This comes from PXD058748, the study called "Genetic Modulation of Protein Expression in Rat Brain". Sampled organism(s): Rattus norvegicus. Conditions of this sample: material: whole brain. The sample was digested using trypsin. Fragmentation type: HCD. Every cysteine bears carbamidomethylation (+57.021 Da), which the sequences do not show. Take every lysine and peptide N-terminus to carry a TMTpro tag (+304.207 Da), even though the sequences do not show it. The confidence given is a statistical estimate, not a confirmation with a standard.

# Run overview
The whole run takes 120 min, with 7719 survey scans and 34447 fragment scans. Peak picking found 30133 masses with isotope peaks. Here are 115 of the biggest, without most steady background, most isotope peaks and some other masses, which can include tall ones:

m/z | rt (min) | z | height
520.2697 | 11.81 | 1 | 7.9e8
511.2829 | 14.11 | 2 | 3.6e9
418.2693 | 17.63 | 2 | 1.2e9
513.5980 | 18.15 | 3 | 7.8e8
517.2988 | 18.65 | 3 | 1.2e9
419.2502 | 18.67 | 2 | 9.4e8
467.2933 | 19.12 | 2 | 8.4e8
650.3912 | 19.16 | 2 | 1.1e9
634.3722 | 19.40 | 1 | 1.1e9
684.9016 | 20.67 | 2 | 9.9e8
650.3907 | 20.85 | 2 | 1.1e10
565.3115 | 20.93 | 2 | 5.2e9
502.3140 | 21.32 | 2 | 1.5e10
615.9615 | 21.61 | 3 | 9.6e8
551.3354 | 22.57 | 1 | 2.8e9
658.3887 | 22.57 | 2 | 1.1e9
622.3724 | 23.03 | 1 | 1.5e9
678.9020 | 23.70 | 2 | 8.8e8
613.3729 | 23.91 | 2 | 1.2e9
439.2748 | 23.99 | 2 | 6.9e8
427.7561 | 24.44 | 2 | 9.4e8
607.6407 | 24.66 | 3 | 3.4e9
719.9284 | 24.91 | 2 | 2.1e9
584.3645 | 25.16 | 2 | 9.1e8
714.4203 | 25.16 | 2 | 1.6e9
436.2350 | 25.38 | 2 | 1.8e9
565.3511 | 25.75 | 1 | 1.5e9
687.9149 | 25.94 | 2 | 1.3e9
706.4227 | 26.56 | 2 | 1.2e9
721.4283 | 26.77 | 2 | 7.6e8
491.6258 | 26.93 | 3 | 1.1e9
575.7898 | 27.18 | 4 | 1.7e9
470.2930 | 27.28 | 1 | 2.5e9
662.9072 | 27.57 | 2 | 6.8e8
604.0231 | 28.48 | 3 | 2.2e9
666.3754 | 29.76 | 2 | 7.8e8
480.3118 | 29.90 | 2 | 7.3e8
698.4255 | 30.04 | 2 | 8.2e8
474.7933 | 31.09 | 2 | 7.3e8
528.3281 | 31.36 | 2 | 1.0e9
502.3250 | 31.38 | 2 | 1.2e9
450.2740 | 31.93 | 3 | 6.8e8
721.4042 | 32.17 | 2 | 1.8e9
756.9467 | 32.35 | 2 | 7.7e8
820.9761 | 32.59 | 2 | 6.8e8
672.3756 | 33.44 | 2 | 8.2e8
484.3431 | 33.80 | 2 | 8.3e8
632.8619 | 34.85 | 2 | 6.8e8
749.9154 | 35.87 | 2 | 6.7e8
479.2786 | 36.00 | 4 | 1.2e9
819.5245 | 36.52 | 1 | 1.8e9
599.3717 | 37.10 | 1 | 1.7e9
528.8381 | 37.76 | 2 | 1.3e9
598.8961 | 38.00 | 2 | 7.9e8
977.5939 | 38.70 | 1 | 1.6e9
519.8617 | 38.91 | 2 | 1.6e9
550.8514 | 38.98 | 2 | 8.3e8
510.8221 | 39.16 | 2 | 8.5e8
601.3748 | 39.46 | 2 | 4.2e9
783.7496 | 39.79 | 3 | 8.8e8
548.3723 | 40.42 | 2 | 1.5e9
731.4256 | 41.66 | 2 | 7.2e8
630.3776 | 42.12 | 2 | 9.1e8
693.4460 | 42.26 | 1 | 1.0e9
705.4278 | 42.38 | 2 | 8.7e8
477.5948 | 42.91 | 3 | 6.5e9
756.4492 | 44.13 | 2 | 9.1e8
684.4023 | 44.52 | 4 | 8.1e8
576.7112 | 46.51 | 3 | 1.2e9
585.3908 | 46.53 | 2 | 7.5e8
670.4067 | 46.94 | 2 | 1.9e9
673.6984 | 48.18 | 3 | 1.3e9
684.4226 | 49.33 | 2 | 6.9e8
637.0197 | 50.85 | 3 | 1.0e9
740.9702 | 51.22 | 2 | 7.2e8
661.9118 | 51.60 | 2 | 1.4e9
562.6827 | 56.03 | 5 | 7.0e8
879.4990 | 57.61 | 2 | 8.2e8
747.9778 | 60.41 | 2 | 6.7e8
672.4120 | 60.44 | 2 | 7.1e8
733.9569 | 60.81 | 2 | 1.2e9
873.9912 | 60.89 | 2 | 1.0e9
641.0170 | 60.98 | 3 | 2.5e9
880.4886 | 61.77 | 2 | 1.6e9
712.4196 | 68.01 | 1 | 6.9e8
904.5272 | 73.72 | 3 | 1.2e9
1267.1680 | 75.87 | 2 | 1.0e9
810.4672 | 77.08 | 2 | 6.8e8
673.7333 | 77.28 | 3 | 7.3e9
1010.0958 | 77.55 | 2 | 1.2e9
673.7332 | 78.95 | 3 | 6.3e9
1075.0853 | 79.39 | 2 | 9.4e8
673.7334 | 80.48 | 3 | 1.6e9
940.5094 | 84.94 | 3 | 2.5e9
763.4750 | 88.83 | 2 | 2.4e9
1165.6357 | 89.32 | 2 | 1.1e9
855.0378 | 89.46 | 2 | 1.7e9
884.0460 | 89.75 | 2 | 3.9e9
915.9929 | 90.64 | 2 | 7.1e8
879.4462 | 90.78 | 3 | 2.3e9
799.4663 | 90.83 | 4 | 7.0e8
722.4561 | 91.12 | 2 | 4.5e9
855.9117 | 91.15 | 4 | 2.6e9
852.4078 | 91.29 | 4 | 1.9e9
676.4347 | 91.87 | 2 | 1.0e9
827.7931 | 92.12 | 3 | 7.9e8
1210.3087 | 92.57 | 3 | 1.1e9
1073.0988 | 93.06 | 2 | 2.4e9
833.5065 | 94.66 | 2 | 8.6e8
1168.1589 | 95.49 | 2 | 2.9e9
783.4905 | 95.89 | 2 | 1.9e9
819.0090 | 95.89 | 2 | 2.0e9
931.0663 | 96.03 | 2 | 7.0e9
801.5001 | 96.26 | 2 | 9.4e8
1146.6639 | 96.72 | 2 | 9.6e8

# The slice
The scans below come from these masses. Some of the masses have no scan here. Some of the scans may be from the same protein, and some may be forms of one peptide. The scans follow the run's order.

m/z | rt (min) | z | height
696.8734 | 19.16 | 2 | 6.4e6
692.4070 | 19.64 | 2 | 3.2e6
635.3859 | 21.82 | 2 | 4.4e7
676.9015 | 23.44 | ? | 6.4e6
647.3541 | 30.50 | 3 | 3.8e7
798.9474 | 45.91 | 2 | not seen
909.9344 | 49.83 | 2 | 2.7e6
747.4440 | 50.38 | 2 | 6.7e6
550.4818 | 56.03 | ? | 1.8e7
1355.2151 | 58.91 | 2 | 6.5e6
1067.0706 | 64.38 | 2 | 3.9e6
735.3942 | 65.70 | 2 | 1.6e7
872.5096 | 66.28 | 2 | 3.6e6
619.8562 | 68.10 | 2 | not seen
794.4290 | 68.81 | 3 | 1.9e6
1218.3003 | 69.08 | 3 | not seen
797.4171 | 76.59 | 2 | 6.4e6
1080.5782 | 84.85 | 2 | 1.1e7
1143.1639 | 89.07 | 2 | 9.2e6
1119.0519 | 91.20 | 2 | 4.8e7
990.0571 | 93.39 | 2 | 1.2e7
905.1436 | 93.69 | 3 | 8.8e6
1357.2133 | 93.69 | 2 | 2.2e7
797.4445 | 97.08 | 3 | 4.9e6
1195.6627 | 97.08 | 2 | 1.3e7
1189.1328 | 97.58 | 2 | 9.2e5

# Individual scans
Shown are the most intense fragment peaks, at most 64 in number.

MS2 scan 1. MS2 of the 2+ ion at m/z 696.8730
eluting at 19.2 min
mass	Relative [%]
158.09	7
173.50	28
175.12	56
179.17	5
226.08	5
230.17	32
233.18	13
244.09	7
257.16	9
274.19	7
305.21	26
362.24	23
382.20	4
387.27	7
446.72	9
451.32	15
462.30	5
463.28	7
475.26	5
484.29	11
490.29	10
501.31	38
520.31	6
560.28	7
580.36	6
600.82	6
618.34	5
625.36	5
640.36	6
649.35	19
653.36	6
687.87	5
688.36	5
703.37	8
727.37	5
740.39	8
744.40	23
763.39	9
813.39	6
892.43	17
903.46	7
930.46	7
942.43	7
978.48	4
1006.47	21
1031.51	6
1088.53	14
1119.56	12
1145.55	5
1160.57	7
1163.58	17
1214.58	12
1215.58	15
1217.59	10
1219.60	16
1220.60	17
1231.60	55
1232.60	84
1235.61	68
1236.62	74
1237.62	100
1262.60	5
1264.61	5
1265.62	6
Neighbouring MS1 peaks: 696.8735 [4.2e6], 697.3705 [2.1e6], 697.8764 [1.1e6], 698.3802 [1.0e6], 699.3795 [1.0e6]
Ranking:
#1 GTGENENLVR [0.99]
From: PHD finger protein 14 (Phf14, A0A8I6ASZ4)
Identified fragments:
* 175.12 = y1
* 274.19 = y2
* 387.27 = y3
* 501.31 = y4
* 744.40 = y6
* 930.46 = y8
* 1031.51 = y9
* 362.24 = b1
* 463.28 = b2
* 520.31 = b3
* 649.35 = b4
* 763.39 = b5
* 892.43 = b6
* 1006.47 = b7
* 1119.56 = b8
* 158.09 = y1-NH3
* 257.16 = y2-NH3
* 484.29 = y4-NH3
* 727.37 = y6-NH3
* 978.48 = a7
* 687.87 = p-H2O^2
* 688.36 = p-NH3^2
* 305.21 = cleaved tag

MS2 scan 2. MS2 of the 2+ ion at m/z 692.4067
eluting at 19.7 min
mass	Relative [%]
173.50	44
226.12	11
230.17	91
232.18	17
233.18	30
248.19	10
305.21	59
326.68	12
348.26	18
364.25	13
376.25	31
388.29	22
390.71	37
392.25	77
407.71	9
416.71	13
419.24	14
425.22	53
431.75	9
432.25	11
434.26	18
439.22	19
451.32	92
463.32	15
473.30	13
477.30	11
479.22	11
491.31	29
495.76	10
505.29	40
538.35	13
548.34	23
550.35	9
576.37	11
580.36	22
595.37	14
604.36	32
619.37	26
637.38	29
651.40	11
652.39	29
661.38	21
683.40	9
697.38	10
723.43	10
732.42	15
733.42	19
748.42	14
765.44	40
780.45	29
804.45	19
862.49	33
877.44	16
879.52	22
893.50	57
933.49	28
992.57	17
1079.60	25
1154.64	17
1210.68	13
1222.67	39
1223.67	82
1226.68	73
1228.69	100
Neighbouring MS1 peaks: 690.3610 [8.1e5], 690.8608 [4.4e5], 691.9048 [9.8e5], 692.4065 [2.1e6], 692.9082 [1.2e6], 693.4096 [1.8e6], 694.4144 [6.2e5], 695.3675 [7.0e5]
Ranking:
#1 SVGAGGAEK [0.99]
From: Ribosomal protein S6 kinase delta-1 (Rps6kc1, A0A0G2KB60)
Identified fragments:
* 451.32 = y1
* 580.36 = y2
* 651.40 = y3
* 765.44 = y5
* 893.50 = y7
* 992.57 = y8
* 392.25 = b1
* 491.31 = b2
* 548.34 = b3
* 619.37 = b4
* 733.42 = b6
* 804.45 = b7
* 933.49 = b8
* 748.42 = y5-NH3
* 473.30 = b2-H2O
* 364.25 = a1
* 463.32 = a2
* 683.40 = p-H2O^2
* 305.21 = cleaved tag

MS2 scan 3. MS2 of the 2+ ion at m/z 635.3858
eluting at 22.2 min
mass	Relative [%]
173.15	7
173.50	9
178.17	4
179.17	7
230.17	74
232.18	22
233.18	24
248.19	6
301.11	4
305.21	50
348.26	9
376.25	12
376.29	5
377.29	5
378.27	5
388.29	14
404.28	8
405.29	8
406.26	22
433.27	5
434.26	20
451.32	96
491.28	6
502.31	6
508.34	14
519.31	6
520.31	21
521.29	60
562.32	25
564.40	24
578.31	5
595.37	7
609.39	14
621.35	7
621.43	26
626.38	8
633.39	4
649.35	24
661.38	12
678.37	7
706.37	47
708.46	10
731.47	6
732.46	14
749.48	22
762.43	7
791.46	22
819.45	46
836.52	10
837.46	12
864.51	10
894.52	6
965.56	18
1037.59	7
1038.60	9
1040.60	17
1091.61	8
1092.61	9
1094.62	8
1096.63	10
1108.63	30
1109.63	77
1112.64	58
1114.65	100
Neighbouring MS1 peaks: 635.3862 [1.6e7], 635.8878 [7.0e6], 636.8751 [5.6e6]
Ranking:
#1 AGEVTGK [0.99]
From: Transferrin receptor protein 1 (Tfrc, Q99376)
Identified fragments:
* 451.32 = y1
* 508.34 = y2
* 609.39 = y3
* 708.46 = y4
* 894.52 = y6
* 376.25 = b1
* 433.27 = b2
* 562.32 = b3
* 661.38 = b4
* 762.43 = b5
* 819.45 = b6
* 348.26 = a1
* 633.39 = a4
* 791.46 = a6
* 626.38 = p-H2O^2
* 305.21 = cleaved tag

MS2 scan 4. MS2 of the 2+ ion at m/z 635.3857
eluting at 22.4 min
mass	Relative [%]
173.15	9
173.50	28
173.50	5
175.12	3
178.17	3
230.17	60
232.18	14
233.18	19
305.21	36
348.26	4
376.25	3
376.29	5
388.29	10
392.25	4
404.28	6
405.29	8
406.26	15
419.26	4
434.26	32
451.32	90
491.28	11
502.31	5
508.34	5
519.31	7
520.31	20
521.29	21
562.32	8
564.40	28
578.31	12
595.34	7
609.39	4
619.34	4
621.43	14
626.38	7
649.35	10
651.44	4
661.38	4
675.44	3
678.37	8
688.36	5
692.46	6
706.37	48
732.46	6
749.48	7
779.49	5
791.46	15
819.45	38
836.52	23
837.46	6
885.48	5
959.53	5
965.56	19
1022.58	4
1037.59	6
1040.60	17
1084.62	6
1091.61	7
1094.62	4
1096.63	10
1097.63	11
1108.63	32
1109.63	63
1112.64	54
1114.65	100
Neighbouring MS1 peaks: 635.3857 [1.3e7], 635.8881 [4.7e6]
Ranking:
#1 TPASTGK [0.50]
#2 AGEVTGK [0.10]
Identified fragments, assuming the first:
* 451.32 = y1
* 508.34 = y2
* 609.39 = y3
* 406.26 = b1
* 661.38 = b4
* 819.45 = b6
* 791.46 = a6
* 626.38 = p-H2O^2
* 305.21 = cleaved tag

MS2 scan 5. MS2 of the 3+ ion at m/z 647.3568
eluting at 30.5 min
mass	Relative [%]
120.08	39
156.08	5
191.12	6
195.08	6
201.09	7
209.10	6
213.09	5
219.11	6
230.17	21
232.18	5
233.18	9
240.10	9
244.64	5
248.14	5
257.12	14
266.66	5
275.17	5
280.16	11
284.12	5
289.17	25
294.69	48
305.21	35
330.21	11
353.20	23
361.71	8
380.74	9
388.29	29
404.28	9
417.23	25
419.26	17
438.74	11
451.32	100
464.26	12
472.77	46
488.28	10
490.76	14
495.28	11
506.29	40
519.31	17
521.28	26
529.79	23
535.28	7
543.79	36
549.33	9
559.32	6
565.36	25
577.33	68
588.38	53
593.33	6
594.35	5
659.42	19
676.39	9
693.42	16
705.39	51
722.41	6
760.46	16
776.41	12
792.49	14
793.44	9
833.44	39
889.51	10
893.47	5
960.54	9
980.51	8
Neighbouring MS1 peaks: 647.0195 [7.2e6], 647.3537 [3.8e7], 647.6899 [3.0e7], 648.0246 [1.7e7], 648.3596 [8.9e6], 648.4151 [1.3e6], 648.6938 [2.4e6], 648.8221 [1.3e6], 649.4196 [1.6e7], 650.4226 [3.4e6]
Ranking:
#1 NSAQQFAETAHK [0.99]
From: Syntaxin binding protein 6 (Stxbp6, A0A8I5ZLL4)
Identified fragments:
* 451.32 = y1
* 588.38 = y2
* 294.69 = y2^2
* 659.42 = y3
* 330.21 = y3^2
* 760.46 = y4
* 380.74 = y4^2
* 889.51 = y5
* 960.54 = y6
* 419.26 = b1
* 506.29 = b2
* 577.33 = b3
* 705.39 = b4
* 833.44 = b5
* 980.51 = b6
* 488.28 = b2-H2O
* 559.32 = b3-H2O
* 549.33 = a3
* 191.12 = int. FA-CO
* 201.09 = int. AE
* 209.10 = int. AH
* 219.11 = int. FA
* 257.12 = int. QQ
* 120.08 = immonium F
* 305.21 = cleaved tag

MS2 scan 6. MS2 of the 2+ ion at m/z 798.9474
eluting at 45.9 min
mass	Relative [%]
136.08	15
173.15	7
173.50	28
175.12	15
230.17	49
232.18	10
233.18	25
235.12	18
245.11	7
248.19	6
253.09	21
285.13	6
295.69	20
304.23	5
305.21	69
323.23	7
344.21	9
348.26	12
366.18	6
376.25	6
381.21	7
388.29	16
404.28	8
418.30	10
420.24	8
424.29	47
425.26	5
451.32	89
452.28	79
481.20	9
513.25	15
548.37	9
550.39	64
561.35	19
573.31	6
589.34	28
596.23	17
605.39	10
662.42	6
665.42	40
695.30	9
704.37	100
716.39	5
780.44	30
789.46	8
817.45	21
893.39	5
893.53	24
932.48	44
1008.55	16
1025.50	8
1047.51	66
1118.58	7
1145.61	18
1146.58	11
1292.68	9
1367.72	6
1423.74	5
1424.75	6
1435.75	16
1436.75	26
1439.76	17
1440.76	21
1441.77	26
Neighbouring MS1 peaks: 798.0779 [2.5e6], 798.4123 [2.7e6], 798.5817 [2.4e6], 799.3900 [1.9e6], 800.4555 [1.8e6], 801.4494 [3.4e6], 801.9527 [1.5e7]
Ranking:
#1 FHDIDDVK [0.99]
From: inorganic diphosphatase (Ppa2, D4A830)
Identified fragments:
* 451.32 = y1
* 550.39 = y2
* 665.42 = y3
* 780.44 = y4
* 893.53 = y5
* 1008.55 = y6
* 1145.61 = y7
* 573.31 = y7^2
* 452.28 = b1
* 589.34 = b2
* 704.37 = b3
* 817.45 = b4
* 932.48 = b5
* 1047.51 = b6
* 1146.58 = b7
* 424.29 = a1
* 561.35 = a2
* 789.46 = a4
* 1118.58 = a7
* 253.09 = int. HD
* 366.18 = int. HDI
* 481.20 = int. HDID
* 305.21 = cleaved tag

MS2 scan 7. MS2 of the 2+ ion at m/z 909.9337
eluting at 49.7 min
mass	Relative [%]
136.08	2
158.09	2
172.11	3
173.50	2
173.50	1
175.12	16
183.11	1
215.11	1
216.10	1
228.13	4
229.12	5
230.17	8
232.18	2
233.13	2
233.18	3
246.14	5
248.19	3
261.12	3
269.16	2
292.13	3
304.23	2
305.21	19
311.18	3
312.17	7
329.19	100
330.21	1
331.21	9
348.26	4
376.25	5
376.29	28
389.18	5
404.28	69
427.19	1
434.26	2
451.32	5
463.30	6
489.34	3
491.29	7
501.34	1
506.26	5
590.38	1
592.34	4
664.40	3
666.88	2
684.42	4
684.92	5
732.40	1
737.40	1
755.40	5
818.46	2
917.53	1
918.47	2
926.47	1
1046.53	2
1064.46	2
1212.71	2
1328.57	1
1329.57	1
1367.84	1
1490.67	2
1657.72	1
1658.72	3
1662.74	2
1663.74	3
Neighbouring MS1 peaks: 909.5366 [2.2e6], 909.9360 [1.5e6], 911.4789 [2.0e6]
Ranking:
#1 WTYYQAEEDPGR [0.99]
From: Lanosterol synthase (Lss, P48450)
Identified fragments:
* 175.12 = y1
* 329.19 = y3
* 1064.46 = y9
* 1328.57 = y11
* 491.29 = b1
* 592.34 = b2
* 755.40 = b3
* 918.47 = b4
* 1046.53 = b5
* 1490.67 = b9
* 158.09 = y1-NH3
* 215.11 = y2-NH3
* 311.18 = y3-H2O
* 312.17 = y3-NH3
* 427.19 = y4-NH3
* 737.40 = b3-H2O
* 463.30 = a1
* 136.08 = immonium Y
* 305.21 = cleaved tag
* 1329.57 = y11 iso1

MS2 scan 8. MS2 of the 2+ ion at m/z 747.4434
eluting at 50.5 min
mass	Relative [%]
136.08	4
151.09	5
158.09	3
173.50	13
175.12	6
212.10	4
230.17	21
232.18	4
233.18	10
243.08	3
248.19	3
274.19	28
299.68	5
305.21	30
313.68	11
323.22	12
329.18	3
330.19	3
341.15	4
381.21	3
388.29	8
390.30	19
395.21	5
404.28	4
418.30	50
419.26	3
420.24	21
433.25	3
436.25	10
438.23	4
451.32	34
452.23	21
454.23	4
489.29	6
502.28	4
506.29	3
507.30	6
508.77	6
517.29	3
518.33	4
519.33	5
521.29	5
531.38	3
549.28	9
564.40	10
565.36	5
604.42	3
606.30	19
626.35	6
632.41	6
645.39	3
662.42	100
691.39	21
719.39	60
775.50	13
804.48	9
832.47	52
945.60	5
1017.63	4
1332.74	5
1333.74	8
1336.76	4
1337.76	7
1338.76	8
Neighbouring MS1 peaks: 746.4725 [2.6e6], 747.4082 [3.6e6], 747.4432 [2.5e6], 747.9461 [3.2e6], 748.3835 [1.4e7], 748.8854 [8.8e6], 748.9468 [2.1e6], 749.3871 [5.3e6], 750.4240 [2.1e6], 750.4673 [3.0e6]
Ranking:
#1 DEGLLPNK [0.99]
From: Leucine carboxyl methyltransferase 1 (Lcmt1, Q6P4Z6)
Identified fragments:
* 451.32 = y1
* 565.36 = y2
* 662.42 = y3
* 775.50 = y4
* 945.60 = y6
* 420.24 = b1
* 549.28 = b2
* 606.30 = b3
* 719.39 = b4
* 832.47 = b5
* 645.39 = y3-NH3
* 521.29 = a2
* 691.39 = a4
* 804.48 = a5
* 212.10 = int. PN
* 305.21 = cleaved tag

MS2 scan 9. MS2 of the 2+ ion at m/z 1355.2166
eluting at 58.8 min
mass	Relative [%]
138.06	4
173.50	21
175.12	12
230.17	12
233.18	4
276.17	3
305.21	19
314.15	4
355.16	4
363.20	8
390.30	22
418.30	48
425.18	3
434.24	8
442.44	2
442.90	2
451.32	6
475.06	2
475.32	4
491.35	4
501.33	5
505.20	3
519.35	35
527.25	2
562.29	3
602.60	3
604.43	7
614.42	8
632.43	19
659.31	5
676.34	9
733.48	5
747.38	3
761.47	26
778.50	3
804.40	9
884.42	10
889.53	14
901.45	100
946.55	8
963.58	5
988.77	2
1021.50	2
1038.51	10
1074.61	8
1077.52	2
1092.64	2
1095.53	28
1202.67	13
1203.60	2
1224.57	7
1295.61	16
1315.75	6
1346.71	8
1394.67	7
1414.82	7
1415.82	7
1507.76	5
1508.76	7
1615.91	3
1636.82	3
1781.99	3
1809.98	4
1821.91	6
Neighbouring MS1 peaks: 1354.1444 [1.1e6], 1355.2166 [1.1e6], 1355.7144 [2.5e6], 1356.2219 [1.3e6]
Ranking:
#1 LTLEQGQQLVAEGHPGANQASTR [0.99]
From: Spectrin beta chain, non-erythrocytic 2 (Sptbn2, Q9QWN8)
Identified fragments:
* 175.12 = y1
* 276.17 = y2
* 363.20 = y3
* 434.24 = y4
* 562.29 = y5
* 676.34 = y6
* 747.38 = y7
* 804.40 = y8
* 901.45 = y9
* 1038.51 = y10
* 1095.53 = y11
* 1224.57 = y12
* 1295.61 = y13
* 1394.67 = y14
* 1507.76 = y15
* 418.30 = b1
* 519.35 = b2
* 632.43 = b3
* 761.47 = b4
* 889.53 = b5
* 946.55 = b6
* 1074.61 = b7
* 1202.67 = b8
* 1315.75 = b9
* 1414.82 = b10
* 659.31 = y6-NH3
* 884.42 = y9-NH3
* 1077.52 = y11-H2O
* 501.33 = b2-H2O
* 614.42 = b3-H2O
* 390.30 = a1
* 491.35 = a2
* 604.43 = a3
* 733.48 = a4
* 1346.71 = p-NH3^2
* 314.15 = int. QGQ
* 305.21 = cleaved tag
* 1415.82 = b10 iso1
* 1508.76 = y15 iso1

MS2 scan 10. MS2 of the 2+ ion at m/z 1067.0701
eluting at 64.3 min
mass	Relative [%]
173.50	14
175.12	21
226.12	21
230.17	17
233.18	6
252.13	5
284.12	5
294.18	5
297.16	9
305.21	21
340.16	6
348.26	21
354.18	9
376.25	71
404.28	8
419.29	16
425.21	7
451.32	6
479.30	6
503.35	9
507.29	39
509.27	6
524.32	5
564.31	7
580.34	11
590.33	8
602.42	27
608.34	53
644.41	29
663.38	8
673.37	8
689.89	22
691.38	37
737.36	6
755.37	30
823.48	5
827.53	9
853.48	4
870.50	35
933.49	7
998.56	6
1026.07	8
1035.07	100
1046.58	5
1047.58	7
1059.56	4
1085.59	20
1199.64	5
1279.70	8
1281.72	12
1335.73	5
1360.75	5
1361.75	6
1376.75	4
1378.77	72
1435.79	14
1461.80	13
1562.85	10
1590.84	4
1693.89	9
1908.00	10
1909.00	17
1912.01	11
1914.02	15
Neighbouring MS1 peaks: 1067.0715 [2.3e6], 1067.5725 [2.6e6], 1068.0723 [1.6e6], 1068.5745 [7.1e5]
Ranking:
#1 AMTM[+15.9949]PPVSQPEGSIVLR [0.99]
From: Spectrin beta chain, non-erythrocytic 2 (Sptbn2, Q9QWN8)
Identified fragments:
* 175.12 = y1
* 644.41 = y6
* 870.50 = y8
* 998.56 = y9
* 1085.59 = y10
* 1281.72 = y12
* 1378.77 = y13
* 689.89 = y13^2
* 376.25 = b1
* 507.29 = b2
* 608.34 = b3
* 755.37 = b4
* 853.48 = y8-NH3
* 1360.75 = y13-H2O
* 1361.75 = y13-NH3
* 1461.80 = y14-CH4SO
* 1562.85 = y15-CH4SO
* 1693.89 = y16-CH4SO
* 590.33 = b3-H2O
* 691.38 = b4-CH4SO
* 737.36 = b4-H2O
* 1199.64 = b9-CH4SO
* 348.26 = a1
* 479.30 = a2
* 580.34 = a3
* 1035.07 = p-CH4SO^2
* 226.12 = int. QP
* 284.12 = int. PEG
* 294.18 = int. PPV
* 509.27 = int. PPVSQ
* 305.21 = cleaved tag

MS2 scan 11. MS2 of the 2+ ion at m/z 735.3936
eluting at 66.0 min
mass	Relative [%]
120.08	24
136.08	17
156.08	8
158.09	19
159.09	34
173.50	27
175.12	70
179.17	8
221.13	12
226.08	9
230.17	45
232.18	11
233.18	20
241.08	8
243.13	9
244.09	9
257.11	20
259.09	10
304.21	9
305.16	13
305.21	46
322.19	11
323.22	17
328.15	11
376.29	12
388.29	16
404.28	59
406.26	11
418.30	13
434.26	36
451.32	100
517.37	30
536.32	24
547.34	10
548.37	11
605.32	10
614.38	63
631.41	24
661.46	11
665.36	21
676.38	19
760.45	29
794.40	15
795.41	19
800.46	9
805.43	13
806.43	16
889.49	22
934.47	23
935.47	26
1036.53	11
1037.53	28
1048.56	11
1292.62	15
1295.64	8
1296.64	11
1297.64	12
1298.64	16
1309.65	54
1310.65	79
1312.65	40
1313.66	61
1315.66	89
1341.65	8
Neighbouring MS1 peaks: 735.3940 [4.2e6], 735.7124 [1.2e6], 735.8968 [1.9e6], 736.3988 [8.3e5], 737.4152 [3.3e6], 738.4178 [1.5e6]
Ranking:
#1 ELEEEITFR [0.99]
From: Rho-associated protein kinase 2 (Rock2, Q62868)
Identified fragments:
* 175.12 = y1
* 322.19 = y2
* 536.32 = y4
* 665.36 = y5
* 794.40 = y6
* 1036.53 = y8
* 434.26 = b1
* 547.34 = b2
* 676.38 = b3
* 805.43 = b4
* 934.47 = b5
* 158.09 = y1-NH3
* 305.16 = y2-NH3
* 406.26 = a1
* 120.08 = immonium F
* 305.21 = cleaved tag
* 935.47 = b5 iso1

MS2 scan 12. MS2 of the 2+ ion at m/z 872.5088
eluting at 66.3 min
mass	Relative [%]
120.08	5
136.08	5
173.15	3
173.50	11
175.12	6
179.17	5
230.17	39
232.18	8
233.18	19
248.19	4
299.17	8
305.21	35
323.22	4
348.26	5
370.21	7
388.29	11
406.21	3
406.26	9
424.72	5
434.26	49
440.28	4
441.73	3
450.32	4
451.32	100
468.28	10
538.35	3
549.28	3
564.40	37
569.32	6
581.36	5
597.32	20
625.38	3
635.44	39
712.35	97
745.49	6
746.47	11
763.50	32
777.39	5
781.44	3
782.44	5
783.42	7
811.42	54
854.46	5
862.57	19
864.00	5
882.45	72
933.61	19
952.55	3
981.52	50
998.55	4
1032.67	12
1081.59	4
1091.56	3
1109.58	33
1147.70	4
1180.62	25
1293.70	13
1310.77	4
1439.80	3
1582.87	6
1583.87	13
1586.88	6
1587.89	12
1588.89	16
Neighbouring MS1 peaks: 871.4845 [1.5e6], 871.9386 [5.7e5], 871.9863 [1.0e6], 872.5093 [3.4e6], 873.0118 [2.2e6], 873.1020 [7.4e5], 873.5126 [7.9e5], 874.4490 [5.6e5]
Ranking:
#1 EYDVAVQAIK [0.99]
From: Cohesin subunit SA (Stag2, A0A0G2K4D9)
Identified fragments:
* 451.32 = y1
* 564.40 = y2
* 635.44 = y3
* 763.50 = y4
* 862.57 = y5
* 933.61 = y6
* 1032.67 = y7
* 1147.70 = y8
* 1310.77 = y9
* 434.26 = b1
* 597.32 = b2
* 712.35 = b3
* 811.42 = b4
* 882.45 = b5
* 981.52 = b6
* 1109.58 = b7
* 1180.62 = b8
* 1293.70 = b9
* 745.49 = y4-H2O
* 746.47 = y4-NH3
* 1091.56 = b7-H2O
* 406.26 = a1
* 569.32 = a2
* 783.42 = a4
* 854.46 = a5
* 1081.59 = a7
* 864.00 = p-NH3^2
* 299.17 = int. AVQ
* 370.21 = int. AVQA
* 136.08 = immonium Y
* 305.21 = cleaved tag

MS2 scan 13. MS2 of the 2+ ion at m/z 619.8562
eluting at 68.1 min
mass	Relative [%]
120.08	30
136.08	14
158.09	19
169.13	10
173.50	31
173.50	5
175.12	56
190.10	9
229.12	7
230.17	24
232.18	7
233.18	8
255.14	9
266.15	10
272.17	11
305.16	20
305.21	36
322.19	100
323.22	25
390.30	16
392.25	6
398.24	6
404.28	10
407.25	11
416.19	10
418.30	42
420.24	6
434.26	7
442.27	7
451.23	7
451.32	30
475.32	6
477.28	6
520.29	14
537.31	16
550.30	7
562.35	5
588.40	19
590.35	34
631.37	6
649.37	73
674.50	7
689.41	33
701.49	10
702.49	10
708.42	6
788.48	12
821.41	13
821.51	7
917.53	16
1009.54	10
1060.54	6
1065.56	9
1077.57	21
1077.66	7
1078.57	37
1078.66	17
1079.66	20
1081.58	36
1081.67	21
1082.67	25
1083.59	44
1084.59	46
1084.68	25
Ranking:
#1 IGDVVEFR [0.99]
From: NADH-cytochrome b5 reductase 1 (Cyb5r1, Q5EB81)
Identified fragments:
* 175.12 = y1
* 322.19 = y2
* 451.23 = y3
* 550.30 = y4
* 649.37 = y5
* 821.41 = y7
* 418.30 = b1
* 475.32 = b2
* 590.35 = b3
* 689.41 = b4
* 788.48 = b5
* 917.53 = b6
* 158.09 = y1-NH3
* 305.16 = y2-NH3
* 390.30 = a1
* 562.35 = a3
* 229.12 = int. VE
* 120.08 = immonium F
* 305.21 = cleaved tag

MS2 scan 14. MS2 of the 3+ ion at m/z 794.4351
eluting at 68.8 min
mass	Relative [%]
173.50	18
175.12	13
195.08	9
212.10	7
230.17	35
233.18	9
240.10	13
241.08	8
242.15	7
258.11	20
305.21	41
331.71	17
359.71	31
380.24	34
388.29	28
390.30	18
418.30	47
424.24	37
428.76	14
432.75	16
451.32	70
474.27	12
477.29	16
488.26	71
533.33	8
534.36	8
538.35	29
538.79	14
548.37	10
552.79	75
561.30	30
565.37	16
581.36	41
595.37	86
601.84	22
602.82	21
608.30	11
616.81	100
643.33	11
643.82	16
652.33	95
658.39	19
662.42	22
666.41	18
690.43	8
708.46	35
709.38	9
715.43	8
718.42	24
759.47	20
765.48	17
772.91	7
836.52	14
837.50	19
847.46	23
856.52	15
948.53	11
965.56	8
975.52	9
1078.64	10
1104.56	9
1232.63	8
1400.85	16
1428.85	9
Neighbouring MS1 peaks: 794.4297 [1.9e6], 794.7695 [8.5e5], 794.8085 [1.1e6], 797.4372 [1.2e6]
Ranking:
#1 IYHEQEQALQELGSK [0.99]
From: RUN and FYVE domain containing 2 (Rufy2, A0A0G2K4D6)
Identified fragments:
* 451.32 = y1
* 538.35 = y2
* 595.37 = y3
* 708.46 = y4
* 837.50 = y5
* 965.56 = y6
* 1078.64 = y7
* 418.30 = b1
* 581.36 = b2
* 718.42 = b3
* 359.71 = b3^2
* 847.46 = b4
* 424.24 = b4^2
* 975.52 = b5
* 488.26 = b5^2
* 1104.56 = b6
* 552.79 = b6^2
* 1232.63 = b7
* 616.81 = b7^2
* 652.33 = b8^2
* 772.91 = b10^2
* 948.53 = y6-NH3
* 608.30 = b7-NH3^2
* 643.33 = b8-H2O^2
* 643.82 = b8-NH3^2
* 390.30 = a1
* 690.43 = a3
* 240.10 = int. EQ-H2O
* 242.15 = int. LQ
* 258.11 = int. EQ
* 305.21 = cleaved tag

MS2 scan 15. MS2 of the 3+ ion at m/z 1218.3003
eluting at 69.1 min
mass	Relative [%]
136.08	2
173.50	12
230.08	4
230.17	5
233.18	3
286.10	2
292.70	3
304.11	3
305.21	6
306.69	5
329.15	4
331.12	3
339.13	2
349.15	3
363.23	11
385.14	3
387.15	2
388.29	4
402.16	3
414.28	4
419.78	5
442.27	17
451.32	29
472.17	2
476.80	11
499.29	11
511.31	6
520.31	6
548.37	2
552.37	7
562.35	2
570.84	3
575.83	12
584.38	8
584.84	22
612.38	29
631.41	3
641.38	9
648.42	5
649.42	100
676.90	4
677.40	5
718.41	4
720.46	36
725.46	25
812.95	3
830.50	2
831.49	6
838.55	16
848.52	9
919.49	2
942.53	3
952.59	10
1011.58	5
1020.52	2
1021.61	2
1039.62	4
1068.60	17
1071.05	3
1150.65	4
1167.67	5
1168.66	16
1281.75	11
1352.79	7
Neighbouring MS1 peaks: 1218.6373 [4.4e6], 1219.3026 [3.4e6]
Ranking:
#1 HGIILNSEIATNGETSDTVNDVGYQAPTK [0.99]
From: Leucine-rich repeat flightless-interacting protein 1 (Lrrfip1, Q66HF9)
Identified fragments:
* 451.32 = y1
* 552.37 = y2
* 649.42 = y3
* 720.46 = y4
* 848.52 = y5
* 1011.58 = y6
* 1068.60 = y7
* 1167.67 = y8
* 442.27 = b1
* 499.29 = b2
* 612.38 = b3
* 306.69 = b3^2
* 725.46 = b4
* 363.23 = b4^2
* 838.55 = b5
* 419.78 = b5^2
* 952.59 = b6
* 476.80 = b6^2
* 1039.62 = b7
* 520.31 = b7^2
* 1168.66 = b8
* 584.84 = b8^2
* 1281.75 = b9
* 641.38 = b9^2
* 1352.79 = b10
* 676.90 = b10^2
* 812.95 = b13^2
* 631.41 = y3-H2O
* 830.50 = y5-H2O
* 831.49 = y5-NH3
* 1021.61 = b7-H2O
* 511.31 = b7-H2O^2
* 1150.65 = b8-H2O
* 575.83 = b8-H2O^2
* 718.41 = b11-H2O^2
* 919.49 = b15-NH3^2
* 1020.52 = b17-NH3^2
* 1071.05 = b18-NH3^2
* 414.28 = a1
* 584.38 = a3
* 230.08 = int. ND
* 286.10 = int. TSD-H2O
* 304.11 = int. TSD
* 329.15 = int. VND
* 331.12 = int. NSE
* 349.15 = int. GYQ
* 402.16 = int. TNGE
* 136.08 = immonium Y
* 305.21 = cleaved tag
* 677.40 = b10^2 iso1

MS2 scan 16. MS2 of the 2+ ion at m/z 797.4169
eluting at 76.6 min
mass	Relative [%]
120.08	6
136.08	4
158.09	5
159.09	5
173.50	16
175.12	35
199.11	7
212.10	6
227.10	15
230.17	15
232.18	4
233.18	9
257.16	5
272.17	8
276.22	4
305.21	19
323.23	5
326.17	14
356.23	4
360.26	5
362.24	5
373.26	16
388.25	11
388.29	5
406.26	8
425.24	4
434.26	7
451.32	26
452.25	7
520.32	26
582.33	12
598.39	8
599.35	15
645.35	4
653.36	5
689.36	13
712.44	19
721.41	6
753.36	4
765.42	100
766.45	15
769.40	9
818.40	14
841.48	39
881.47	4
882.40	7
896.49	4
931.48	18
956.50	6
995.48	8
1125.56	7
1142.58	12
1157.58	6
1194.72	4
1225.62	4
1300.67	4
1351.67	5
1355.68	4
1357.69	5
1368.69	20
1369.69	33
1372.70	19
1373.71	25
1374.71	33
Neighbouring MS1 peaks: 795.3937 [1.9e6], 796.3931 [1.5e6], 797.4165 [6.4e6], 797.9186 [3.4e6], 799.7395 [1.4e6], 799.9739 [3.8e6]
Ranking:
#1 M[+15.9949]WDELPEVVR [0.99]
From: D-beta-hydroxybutyrate dehydrogenase, mitochondrial (Bdh1, P29147)
Identified fragments:
* 175.12 = y1
* 373.26 = y3
* 599.35 = y5
* 712.44 = y6
* 841.48 = y7
* 956.50 = y8
* 1142.58 = y9
* 452.25 = b1
* 753.36 = b3
* 882.40 = b4
* 995.48 = b5
* 158.09 = y1-NH3
* 257.16 = y2-NH3
* 356.23 = y3-NH3
* 582.33 = y5-NH3
* 1125.56 = y9-NH3
* 689.36 = b3-CH4SO
* 818.40 = b4-CH4SO
* 931.48 = b5-CH4SO
* 1157.58 = b7-CH4SO
* 765.42 = p-CH4SO^2
* 326.17 = int. PEV
* 425.24 = int. PEVV
* 159.09 = immonium W
* 305.21 = cleaved tag

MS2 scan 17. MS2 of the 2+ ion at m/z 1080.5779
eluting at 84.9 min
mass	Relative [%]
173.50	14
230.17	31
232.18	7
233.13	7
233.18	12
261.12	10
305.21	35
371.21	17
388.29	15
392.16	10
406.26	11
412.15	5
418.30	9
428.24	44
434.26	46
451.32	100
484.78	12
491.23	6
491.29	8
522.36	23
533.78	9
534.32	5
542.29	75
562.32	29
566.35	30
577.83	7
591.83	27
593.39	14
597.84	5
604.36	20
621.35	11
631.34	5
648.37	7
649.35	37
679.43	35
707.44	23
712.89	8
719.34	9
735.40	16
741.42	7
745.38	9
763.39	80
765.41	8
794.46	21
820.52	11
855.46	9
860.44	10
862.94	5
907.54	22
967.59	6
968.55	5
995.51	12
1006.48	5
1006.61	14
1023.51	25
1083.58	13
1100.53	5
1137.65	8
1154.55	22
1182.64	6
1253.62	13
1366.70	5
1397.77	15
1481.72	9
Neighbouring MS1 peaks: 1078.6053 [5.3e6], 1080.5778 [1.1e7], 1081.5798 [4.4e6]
Ranking:
#1 EQSNPYMVLDIDK [0.99]
From: Rho-associated protein kinase 2 (Rock2, Q62868)
Identified fragments:
* 451.32 = y1
* 566.35 = y2
* 679.43 = y3
* 794.46 = y4
* 907.54 = y5
* 1006.61 = y6
* 1137.65 = y7
* 1397.77 = y9
* 434.26 = b1
* 562.32 = b2
* 649.35 = b3
* 763.39 = b4
* 860.44 = b5
* 1023.51 = b6
* 1154.55 = b7
* 1253.62 = b8
* 1366.70 = b9
* 1481.72 = b10
* 631.34 = b3-H2O
* 745.38 = b4-H2O
* 1006.48 = b6-NH3
* 406.26 = a1
* 534.32 = a2
* 621.35 = a3
* 735.40 = a4
* 995.51 = a6
* 233.13 = int. PY-CO
* 261.12 = int. PY
* 392.16 = int. PYM
* 491.23 = int. PYMV
* 719.34 = int. PYMVLD
* 305.21 = cleaved tag

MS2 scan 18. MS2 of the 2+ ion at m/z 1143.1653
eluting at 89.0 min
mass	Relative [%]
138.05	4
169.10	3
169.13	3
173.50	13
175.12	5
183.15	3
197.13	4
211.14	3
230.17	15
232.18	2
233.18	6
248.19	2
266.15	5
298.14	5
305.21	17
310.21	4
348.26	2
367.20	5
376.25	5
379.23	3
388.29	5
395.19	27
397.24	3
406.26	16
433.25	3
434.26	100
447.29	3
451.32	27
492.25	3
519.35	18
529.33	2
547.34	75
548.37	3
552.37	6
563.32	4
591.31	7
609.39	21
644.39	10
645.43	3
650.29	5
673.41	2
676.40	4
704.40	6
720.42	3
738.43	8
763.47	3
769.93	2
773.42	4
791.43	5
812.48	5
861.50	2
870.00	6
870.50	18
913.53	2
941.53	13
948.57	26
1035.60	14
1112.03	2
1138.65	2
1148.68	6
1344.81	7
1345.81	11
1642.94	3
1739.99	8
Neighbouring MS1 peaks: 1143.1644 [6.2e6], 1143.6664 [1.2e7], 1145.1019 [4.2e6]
Ranking:
#1 ELPPAEPVLSPLEGTK [0.99]
From: Polymerase delta-interacting protein 3 (Poldip3, A6HT84)
Identified fragments:
* 451.32 = y1
* 552.37 = y2
* 609.39 = y3
* 738.43 = y4
* 948.57 = y6
* 1035.60 = y7
* 1148.68 = y8
* 1344.81 = y10
* 870.00 = y14^2
* 434.26 = b1
* 547.34 = b2
* 644.39 = b3
* 812.48 = b5
* 941.53 = b6
* 720.42 = y4-H2O
* 529.33 = b2-H2O
* 406.26 = a1
* 519.35 = a2
* 913.53 = a6
* 169.10 = int. PA
* 169.13 = int. PV-CO
* 183.15 = int. LP-CO
* 197.13 = int. PV
* 211.14 = int. LP
* 266.15 = int. PPA
* 298.14 = int. PAE
* 310.21 = int. PVL
* 379.23 = int. LPPA
* 395.19 = int. PPAE
* 397.24 = int. PVLS
* 492.25 = int. PPAEP
* 591.31 = int. PPAEPV
* 305.21 = cleaved tag
* 1345.81 = y10 iso1

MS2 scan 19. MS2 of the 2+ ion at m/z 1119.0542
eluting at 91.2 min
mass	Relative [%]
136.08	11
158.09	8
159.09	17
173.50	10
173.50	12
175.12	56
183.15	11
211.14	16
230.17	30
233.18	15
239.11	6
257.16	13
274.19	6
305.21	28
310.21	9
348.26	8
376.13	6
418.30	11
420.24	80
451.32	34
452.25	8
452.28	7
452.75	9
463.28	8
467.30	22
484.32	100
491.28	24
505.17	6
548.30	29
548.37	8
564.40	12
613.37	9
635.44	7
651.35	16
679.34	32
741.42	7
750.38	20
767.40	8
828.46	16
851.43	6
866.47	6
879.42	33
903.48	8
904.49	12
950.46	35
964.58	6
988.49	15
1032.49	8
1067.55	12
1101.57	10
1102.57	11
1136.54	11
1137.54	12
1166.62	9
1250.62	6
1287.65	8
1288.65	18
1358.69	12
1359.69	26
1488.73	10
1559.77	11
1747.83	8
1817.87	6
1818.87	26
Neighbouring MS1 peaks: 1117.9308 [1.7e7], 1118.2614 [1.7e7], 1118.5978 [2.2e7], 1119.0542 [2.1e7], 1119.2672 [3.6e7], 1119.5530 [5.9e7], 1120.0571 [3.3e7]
Ranking:
#1 DAGMAEAWLCSQEPLVR [0.99]
From: Spectrin beta chain, non-erythrocytic 2 (Sptbn2, Q9QWN8)
Identified fragments:
* 175.12 = y1
* 274.19 = y2
* 484.32 = y4
* 613.37 = y5
* 741.42 = y6
* 828.46 = y7
* 988.49 = y8
* 1101.57 = y9
* 1287.65 = y10
* 1358.69 = y11
* 1817.87 = y16
* 420.24 = b1
* 491.28 = b2
* 548.30 = b3
* 679.34 = b4
* 750.38 = b5
* 879.42 = b6
* 950.46 = b7
* 1136.54 = b8
* 158.09 = y1-NH3
* 257.16 = y2-NH3
* 467.30 = y4-NH3
* 463.28 = a2
* 651.35 = a4
* 851.43 = a6
* 183.15 = int. PL-CO
* 211.14 = int. PL
* 310.21 = int. PLV
* 376.13 = int. CSQ
* 505.17 = int. CSQE
* 159.09 = immonium W
* 305.21 = cleaved tag
* 1102.57 = y9 iso1
* 1137.54 = b8 iso1

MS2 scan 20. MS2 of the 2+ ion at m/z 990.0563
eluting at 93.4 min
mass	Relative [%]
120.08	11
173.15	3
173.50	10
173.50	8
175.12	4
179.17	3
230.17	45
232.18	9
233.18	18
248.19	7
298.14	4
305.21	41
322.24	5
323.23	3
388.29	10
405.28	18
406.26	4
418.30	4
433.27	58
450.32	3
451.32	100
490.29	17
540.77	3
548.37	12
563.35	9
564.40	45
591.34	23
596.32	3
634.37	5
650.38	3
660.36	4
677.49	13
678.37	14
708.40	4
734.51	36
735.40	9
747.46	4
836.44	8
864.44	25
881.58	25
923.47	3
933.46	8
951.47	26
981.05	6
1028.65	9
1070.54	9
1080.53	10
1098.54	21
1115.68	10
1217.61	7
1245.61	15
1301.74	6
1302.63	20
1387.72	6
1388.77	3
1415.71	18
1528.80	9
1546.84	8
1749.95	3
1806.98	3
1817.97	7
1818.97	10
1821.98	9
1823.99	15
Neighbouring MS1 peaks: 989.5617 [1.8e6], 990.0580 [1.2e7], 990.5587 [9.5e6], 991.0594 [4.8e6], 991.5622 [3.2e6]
Ranking:
#1 QGTSGESFFGLLK [0.99]
From: Signal-induced proliferation-associated 1-like protein 1 (Sipa1l1, O35412)
Identified fragments:
* 451.32 = y1
* 564.40 = y2
* 677.49 = y3
* 734.51 = y4
* 881.58 = y5
* 1028.65 = y6
* 1115.68 = y7
* 1301.74 = y9
* 1388.77 = y10
* 1546.84 = y12
* 433.27 = b1
* 490.29 = b2
* 591.34 = b3
* 678.37 = b4
* 735.40 = b5
* 864.44 = b6
* 951.47 = b7
* 1098.54 = b8
* 1245.61 = b9
* 1302.63 = b10
* 1415.71 = b11
* 1528.80 = b12
* 660.36 = b4-H2O
* 933.46 = b7-H2O
* 1080.53 = b8-H2O
* 405.28 = a1
* 563.35 = a3
* 650.38 = a4
* 836.44 = a6
* 923.47 = a7
* 1070.54 = a8
* 1217.61 = a9
* 1387.72 = a11
* 981.05 = p-H2O^2
* 120.08 = immonium F
* 305.21 = cleaved tag

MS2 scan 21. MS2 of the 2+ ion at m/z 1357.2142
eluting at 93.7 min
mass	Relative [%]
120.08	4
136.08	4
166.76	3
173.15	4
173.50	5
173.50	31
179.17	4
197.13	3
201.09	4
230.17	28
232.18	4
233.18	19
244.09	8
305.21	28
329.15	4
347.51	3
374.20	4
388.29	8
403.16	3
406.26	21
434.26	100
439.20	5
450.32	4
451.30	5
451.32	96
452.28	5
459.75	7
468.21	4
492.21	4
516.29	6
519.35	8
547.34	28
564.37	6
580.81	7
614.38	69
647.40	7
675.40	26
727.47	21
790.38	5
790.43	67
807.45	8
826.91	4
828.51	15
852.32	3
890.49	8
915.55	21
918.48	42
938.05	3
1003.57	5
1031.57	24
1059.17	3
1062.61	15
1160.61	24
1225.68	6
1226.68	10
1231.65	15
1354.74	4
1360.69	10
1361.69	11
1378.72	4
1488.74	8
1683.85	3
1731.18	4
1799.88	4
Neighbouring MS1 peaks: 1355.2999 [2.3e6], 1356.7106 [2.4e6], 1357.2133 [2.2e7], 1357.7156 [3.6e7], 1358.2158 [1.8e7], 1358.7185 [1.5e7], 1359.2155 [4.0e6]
Ranking:
#1 ELQDQLEAEQYFSTLYK [0.99]
From: Rho-associated protein kinase 2 (Rock2, Q62868) (or a close relative)
Identified fragments:
* 451.32 = y1
* 614.38 = y2
* 727.47 = y3
* 828.51 = y4
* 915.55 = y5
* 1062.61 = y6
* 1225.68 = y7
* 434.26 = b1
* 547.34 = b2
* 675.40 = b3
* 790.43 = b4
* 918.48 = b5
* 1031.57 = b6
* 1160.61 = b7
* 1231.65 = b8
* 1360.69 = b9
* 1488.74 = b10
* 406.26 = a1
* 519.35 = a2
* 647.40 = a3
* 890.49 = a5
* 1003.57 = a6
* 201.09 = int. EA
* 244.09 = int. QD
* 329.15 = int. AEQ
* 439.20 = int. QYF
* 492.21 = int. AEQY
* 120.08 = immonium F
* 136.08 = immonium Y
* 305.21 = cleaved tag
* 1361.69 = b9 iso1

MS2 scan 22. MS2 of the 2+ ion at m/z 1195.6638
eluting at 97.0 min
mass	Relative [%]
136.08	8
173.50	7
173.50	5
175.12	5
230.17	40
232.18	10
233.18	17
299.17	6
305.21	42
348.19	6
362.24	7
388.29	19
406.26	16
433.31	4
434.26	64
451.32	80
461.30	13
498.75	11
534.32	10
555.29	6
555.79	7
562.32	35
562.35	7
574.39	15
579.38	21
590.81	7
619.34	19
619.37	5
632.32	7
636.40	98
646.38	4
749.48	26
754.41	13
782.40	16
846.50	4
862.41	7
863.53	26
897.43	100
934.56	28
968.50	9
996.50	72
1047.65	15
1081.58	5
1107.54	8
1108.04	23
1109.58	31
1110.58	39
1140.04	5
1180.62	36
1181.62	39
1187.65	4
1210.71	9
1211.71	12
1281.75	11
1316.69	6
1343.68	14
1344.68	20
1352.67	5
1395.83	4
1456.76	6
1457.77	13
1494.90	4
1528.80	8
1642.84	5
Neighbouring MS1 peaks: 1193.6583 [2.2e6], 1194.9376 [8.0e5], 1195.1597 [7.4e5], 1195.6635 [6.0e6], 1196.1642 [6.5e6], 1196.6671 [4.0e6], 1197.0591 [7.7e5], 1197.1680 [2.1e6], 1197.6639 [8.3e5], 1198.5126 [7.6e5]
Ranking:
#1 EQGYDVIAYLANIGQK [0.99]
From: Argininosuccinate synthase (Ass1, P09034)
Identified fragments:
* 451.32 = y1
* 579.38 = y2
* 636.40 = y3
* 749.48 = y4
* 863.53 = y5
* 934.56 = y6
* 1047.65 = y7
* 1210.71 = y8
* 1281.75 = y9
* 434.26 = b1
* 562.32 = b2
* 619.34 = b3
* 782.40 = b4
* 897.43 = b5
* 996.50 = b6
* 1109.58 = b7
* 1180.62 = b8
* 1343.68 = b9
* 1456.76 = b10
* 433.31 = y1-H2O
* 562.35 = y2-NH3
* 619.37 = y3-NH3
* 846.50 = y5-NH3
* 406.26 = a1
* 534.32 = a2
* 754.41 = a4
* 968.50 = a6
* 1081.58 = a7
* 299.17 = int. LAN
* 348.19 = int. IAY
* 136.08 = immonium Y
* 305.21 = cleaved tag
* 1110.58 = b7 iso1
* 1181.62 = b8 iso1
* 1211.71 = y8 iso1
* 1344.68 = b9 iso1

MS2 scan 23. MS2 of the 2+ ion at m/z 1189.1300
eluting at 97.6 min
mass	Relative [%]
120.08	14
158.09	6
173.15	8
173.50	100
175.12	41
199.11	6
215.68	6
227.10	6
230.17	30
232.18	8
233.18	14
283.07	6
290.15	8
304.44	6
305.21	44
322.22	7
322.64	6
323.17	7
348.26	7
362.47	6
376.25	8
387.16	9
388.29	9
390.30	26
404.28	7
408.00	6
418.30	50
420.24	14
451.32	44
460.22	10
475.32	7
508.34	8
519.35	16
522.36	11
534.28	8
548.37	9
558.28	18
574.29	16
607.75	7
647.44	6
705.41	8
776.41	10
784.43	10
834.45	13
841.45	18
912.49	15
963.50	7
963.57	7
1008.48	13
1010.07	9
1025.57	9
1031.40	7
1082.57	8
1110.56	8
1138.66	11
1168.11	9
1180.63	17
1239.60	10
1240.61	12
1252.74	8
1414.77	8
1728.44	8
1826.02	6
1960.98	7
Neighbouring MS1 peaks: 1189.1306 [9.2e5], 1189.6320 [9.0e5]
Ranking:
#1 LTGEEEFELLAGPLGLNDR [0.99]
From: HECT and RLD domain containing E3 ubiquitin protein ligase family member 1 (Herc1, A0A0G2JTT6)
Identified fragments:
* 175.12 = y1
* 290.15 = y2
* 574.29 = y5
* 784.43 = y7
* 841.45 = y8
* 912.49 = y9
* 1025.57 = y10
* 1138.66 = y11
* 1414.77 = y13
* 418.30 = b1
* 519.35 = b2
* 705.41 = b4
* 834.45 = b5
* 963.50 = b6
* 1110.56 = b7
* 1239.60 = b8
* 158.09 = y1-NH3
* 387.16 = y3-NH3
* 390.30 = a1
* 548.37 = a3
* 1082.57 = a7
* 1180.63 = p-NH3^2
* 120.08 = immonium F
* 305.21 = cleaved tag
* 1240.61 = b8 iso1

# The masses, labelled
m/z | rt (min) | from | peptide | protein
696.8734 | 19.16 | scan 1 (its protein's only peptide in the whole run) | GTGENENLVR | Phf14 (rests on one peptide)
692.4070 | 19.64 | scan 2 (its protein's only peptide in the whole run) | SVGAGGAEK | Rps6kc1 (rests on one peptide)
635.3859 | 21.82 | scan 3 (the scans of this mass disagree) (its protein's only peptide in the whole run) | AGEVTGK | Tfrc (rests on one peptide)
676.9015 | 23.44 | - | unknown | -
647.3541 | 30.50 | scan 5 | NSAQQFAETAHK | Stxbp6
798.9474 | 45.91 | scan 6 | FHDIDDVK | Ppa2
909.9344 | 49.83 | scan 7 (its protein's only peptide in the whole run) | WTYYQAEEDPGR | Lss (rests on one peptide)
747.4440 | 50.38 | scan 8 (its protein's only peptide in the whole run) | DEGLLPNK | Lcmt1 (rests on one peptide)
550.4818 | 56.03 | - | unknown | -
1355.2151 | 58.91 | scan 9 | LTLEQGQQLVAEGHPGANQASTR | Sptbn2
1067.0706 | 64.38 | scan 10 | AMTM[+15.9949]PPVSQPEGSIVLR | Sptbn2
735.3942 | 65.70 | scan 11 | ELEEEITFR | Rock2
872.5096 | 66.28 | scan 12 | EYDVAVQAIK | Stag2
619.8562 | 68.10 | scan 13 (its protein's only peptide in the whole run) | IGDVVEFR | Cyb5r1 (rests on one peptide)
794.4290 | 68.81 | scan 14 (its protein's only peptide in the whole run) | IYHEQEQALQELGSK | Rufy2 (rests on one peptide)
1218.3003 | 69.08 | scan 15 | HGIILNSEIATNGETSDTVNDVGYQAPTK | Lrrfip1
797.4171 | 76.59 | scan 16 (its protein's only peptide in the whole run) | M[+15.9949]WDELPEVVR | Bdh1 (rests on one peptide)
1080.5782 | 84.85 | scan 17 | EQSNPYMVLDIDK | Rock2
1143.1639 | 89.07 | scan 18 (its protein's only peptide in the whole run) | ELPPAEPVLSPLEGTK | Poldip3 (rests on one peptide)
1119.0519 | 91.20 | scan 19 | DAGMAEAWLCSQEPLVR | Sptbn2
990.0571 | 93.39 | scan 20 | QGTSGESFFGLLK | Sipa1l1
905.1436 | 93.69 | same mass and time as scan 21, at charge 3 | ELQDQLEAEQYFSTLYK | Rock2 (or a close relative)
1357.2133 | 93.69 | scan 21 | ELQDQLEAEQYFSTLYK | Rock2 (or a close relative)
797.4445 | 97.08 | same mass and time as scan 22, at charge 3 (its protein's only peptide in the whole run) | EQGYDVIAYLANIGQK | Ass1 (rests on one peptide)
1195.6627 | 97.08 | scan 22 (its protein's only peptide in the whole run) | EQGYDVIAYLANIGQK | Ass1 (rests on one peptide)
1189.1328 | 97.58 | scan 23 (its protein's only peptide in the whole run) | LTGEEEFELLAGPLGLNDR | Herc1 (rests on one peptide)

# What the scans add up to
- Scans 9, 10 and 19: 3 peptides of Spectrin beta chain, non-erythrocytic 2 (Sptbn2, Q9QWN8). These scans cover residues 699-721, 2021-2037 and 2352-2368 of its 2388 residues.
- Scans 11, 17 and 21: 3 peptides of Rho-associated protein kinase 2 (Rock2, Q62868). These scans cover residues 483-491, 861-877 and 1192-1204 of its 1388 residues. 1 of the peptides could also come from a close relative.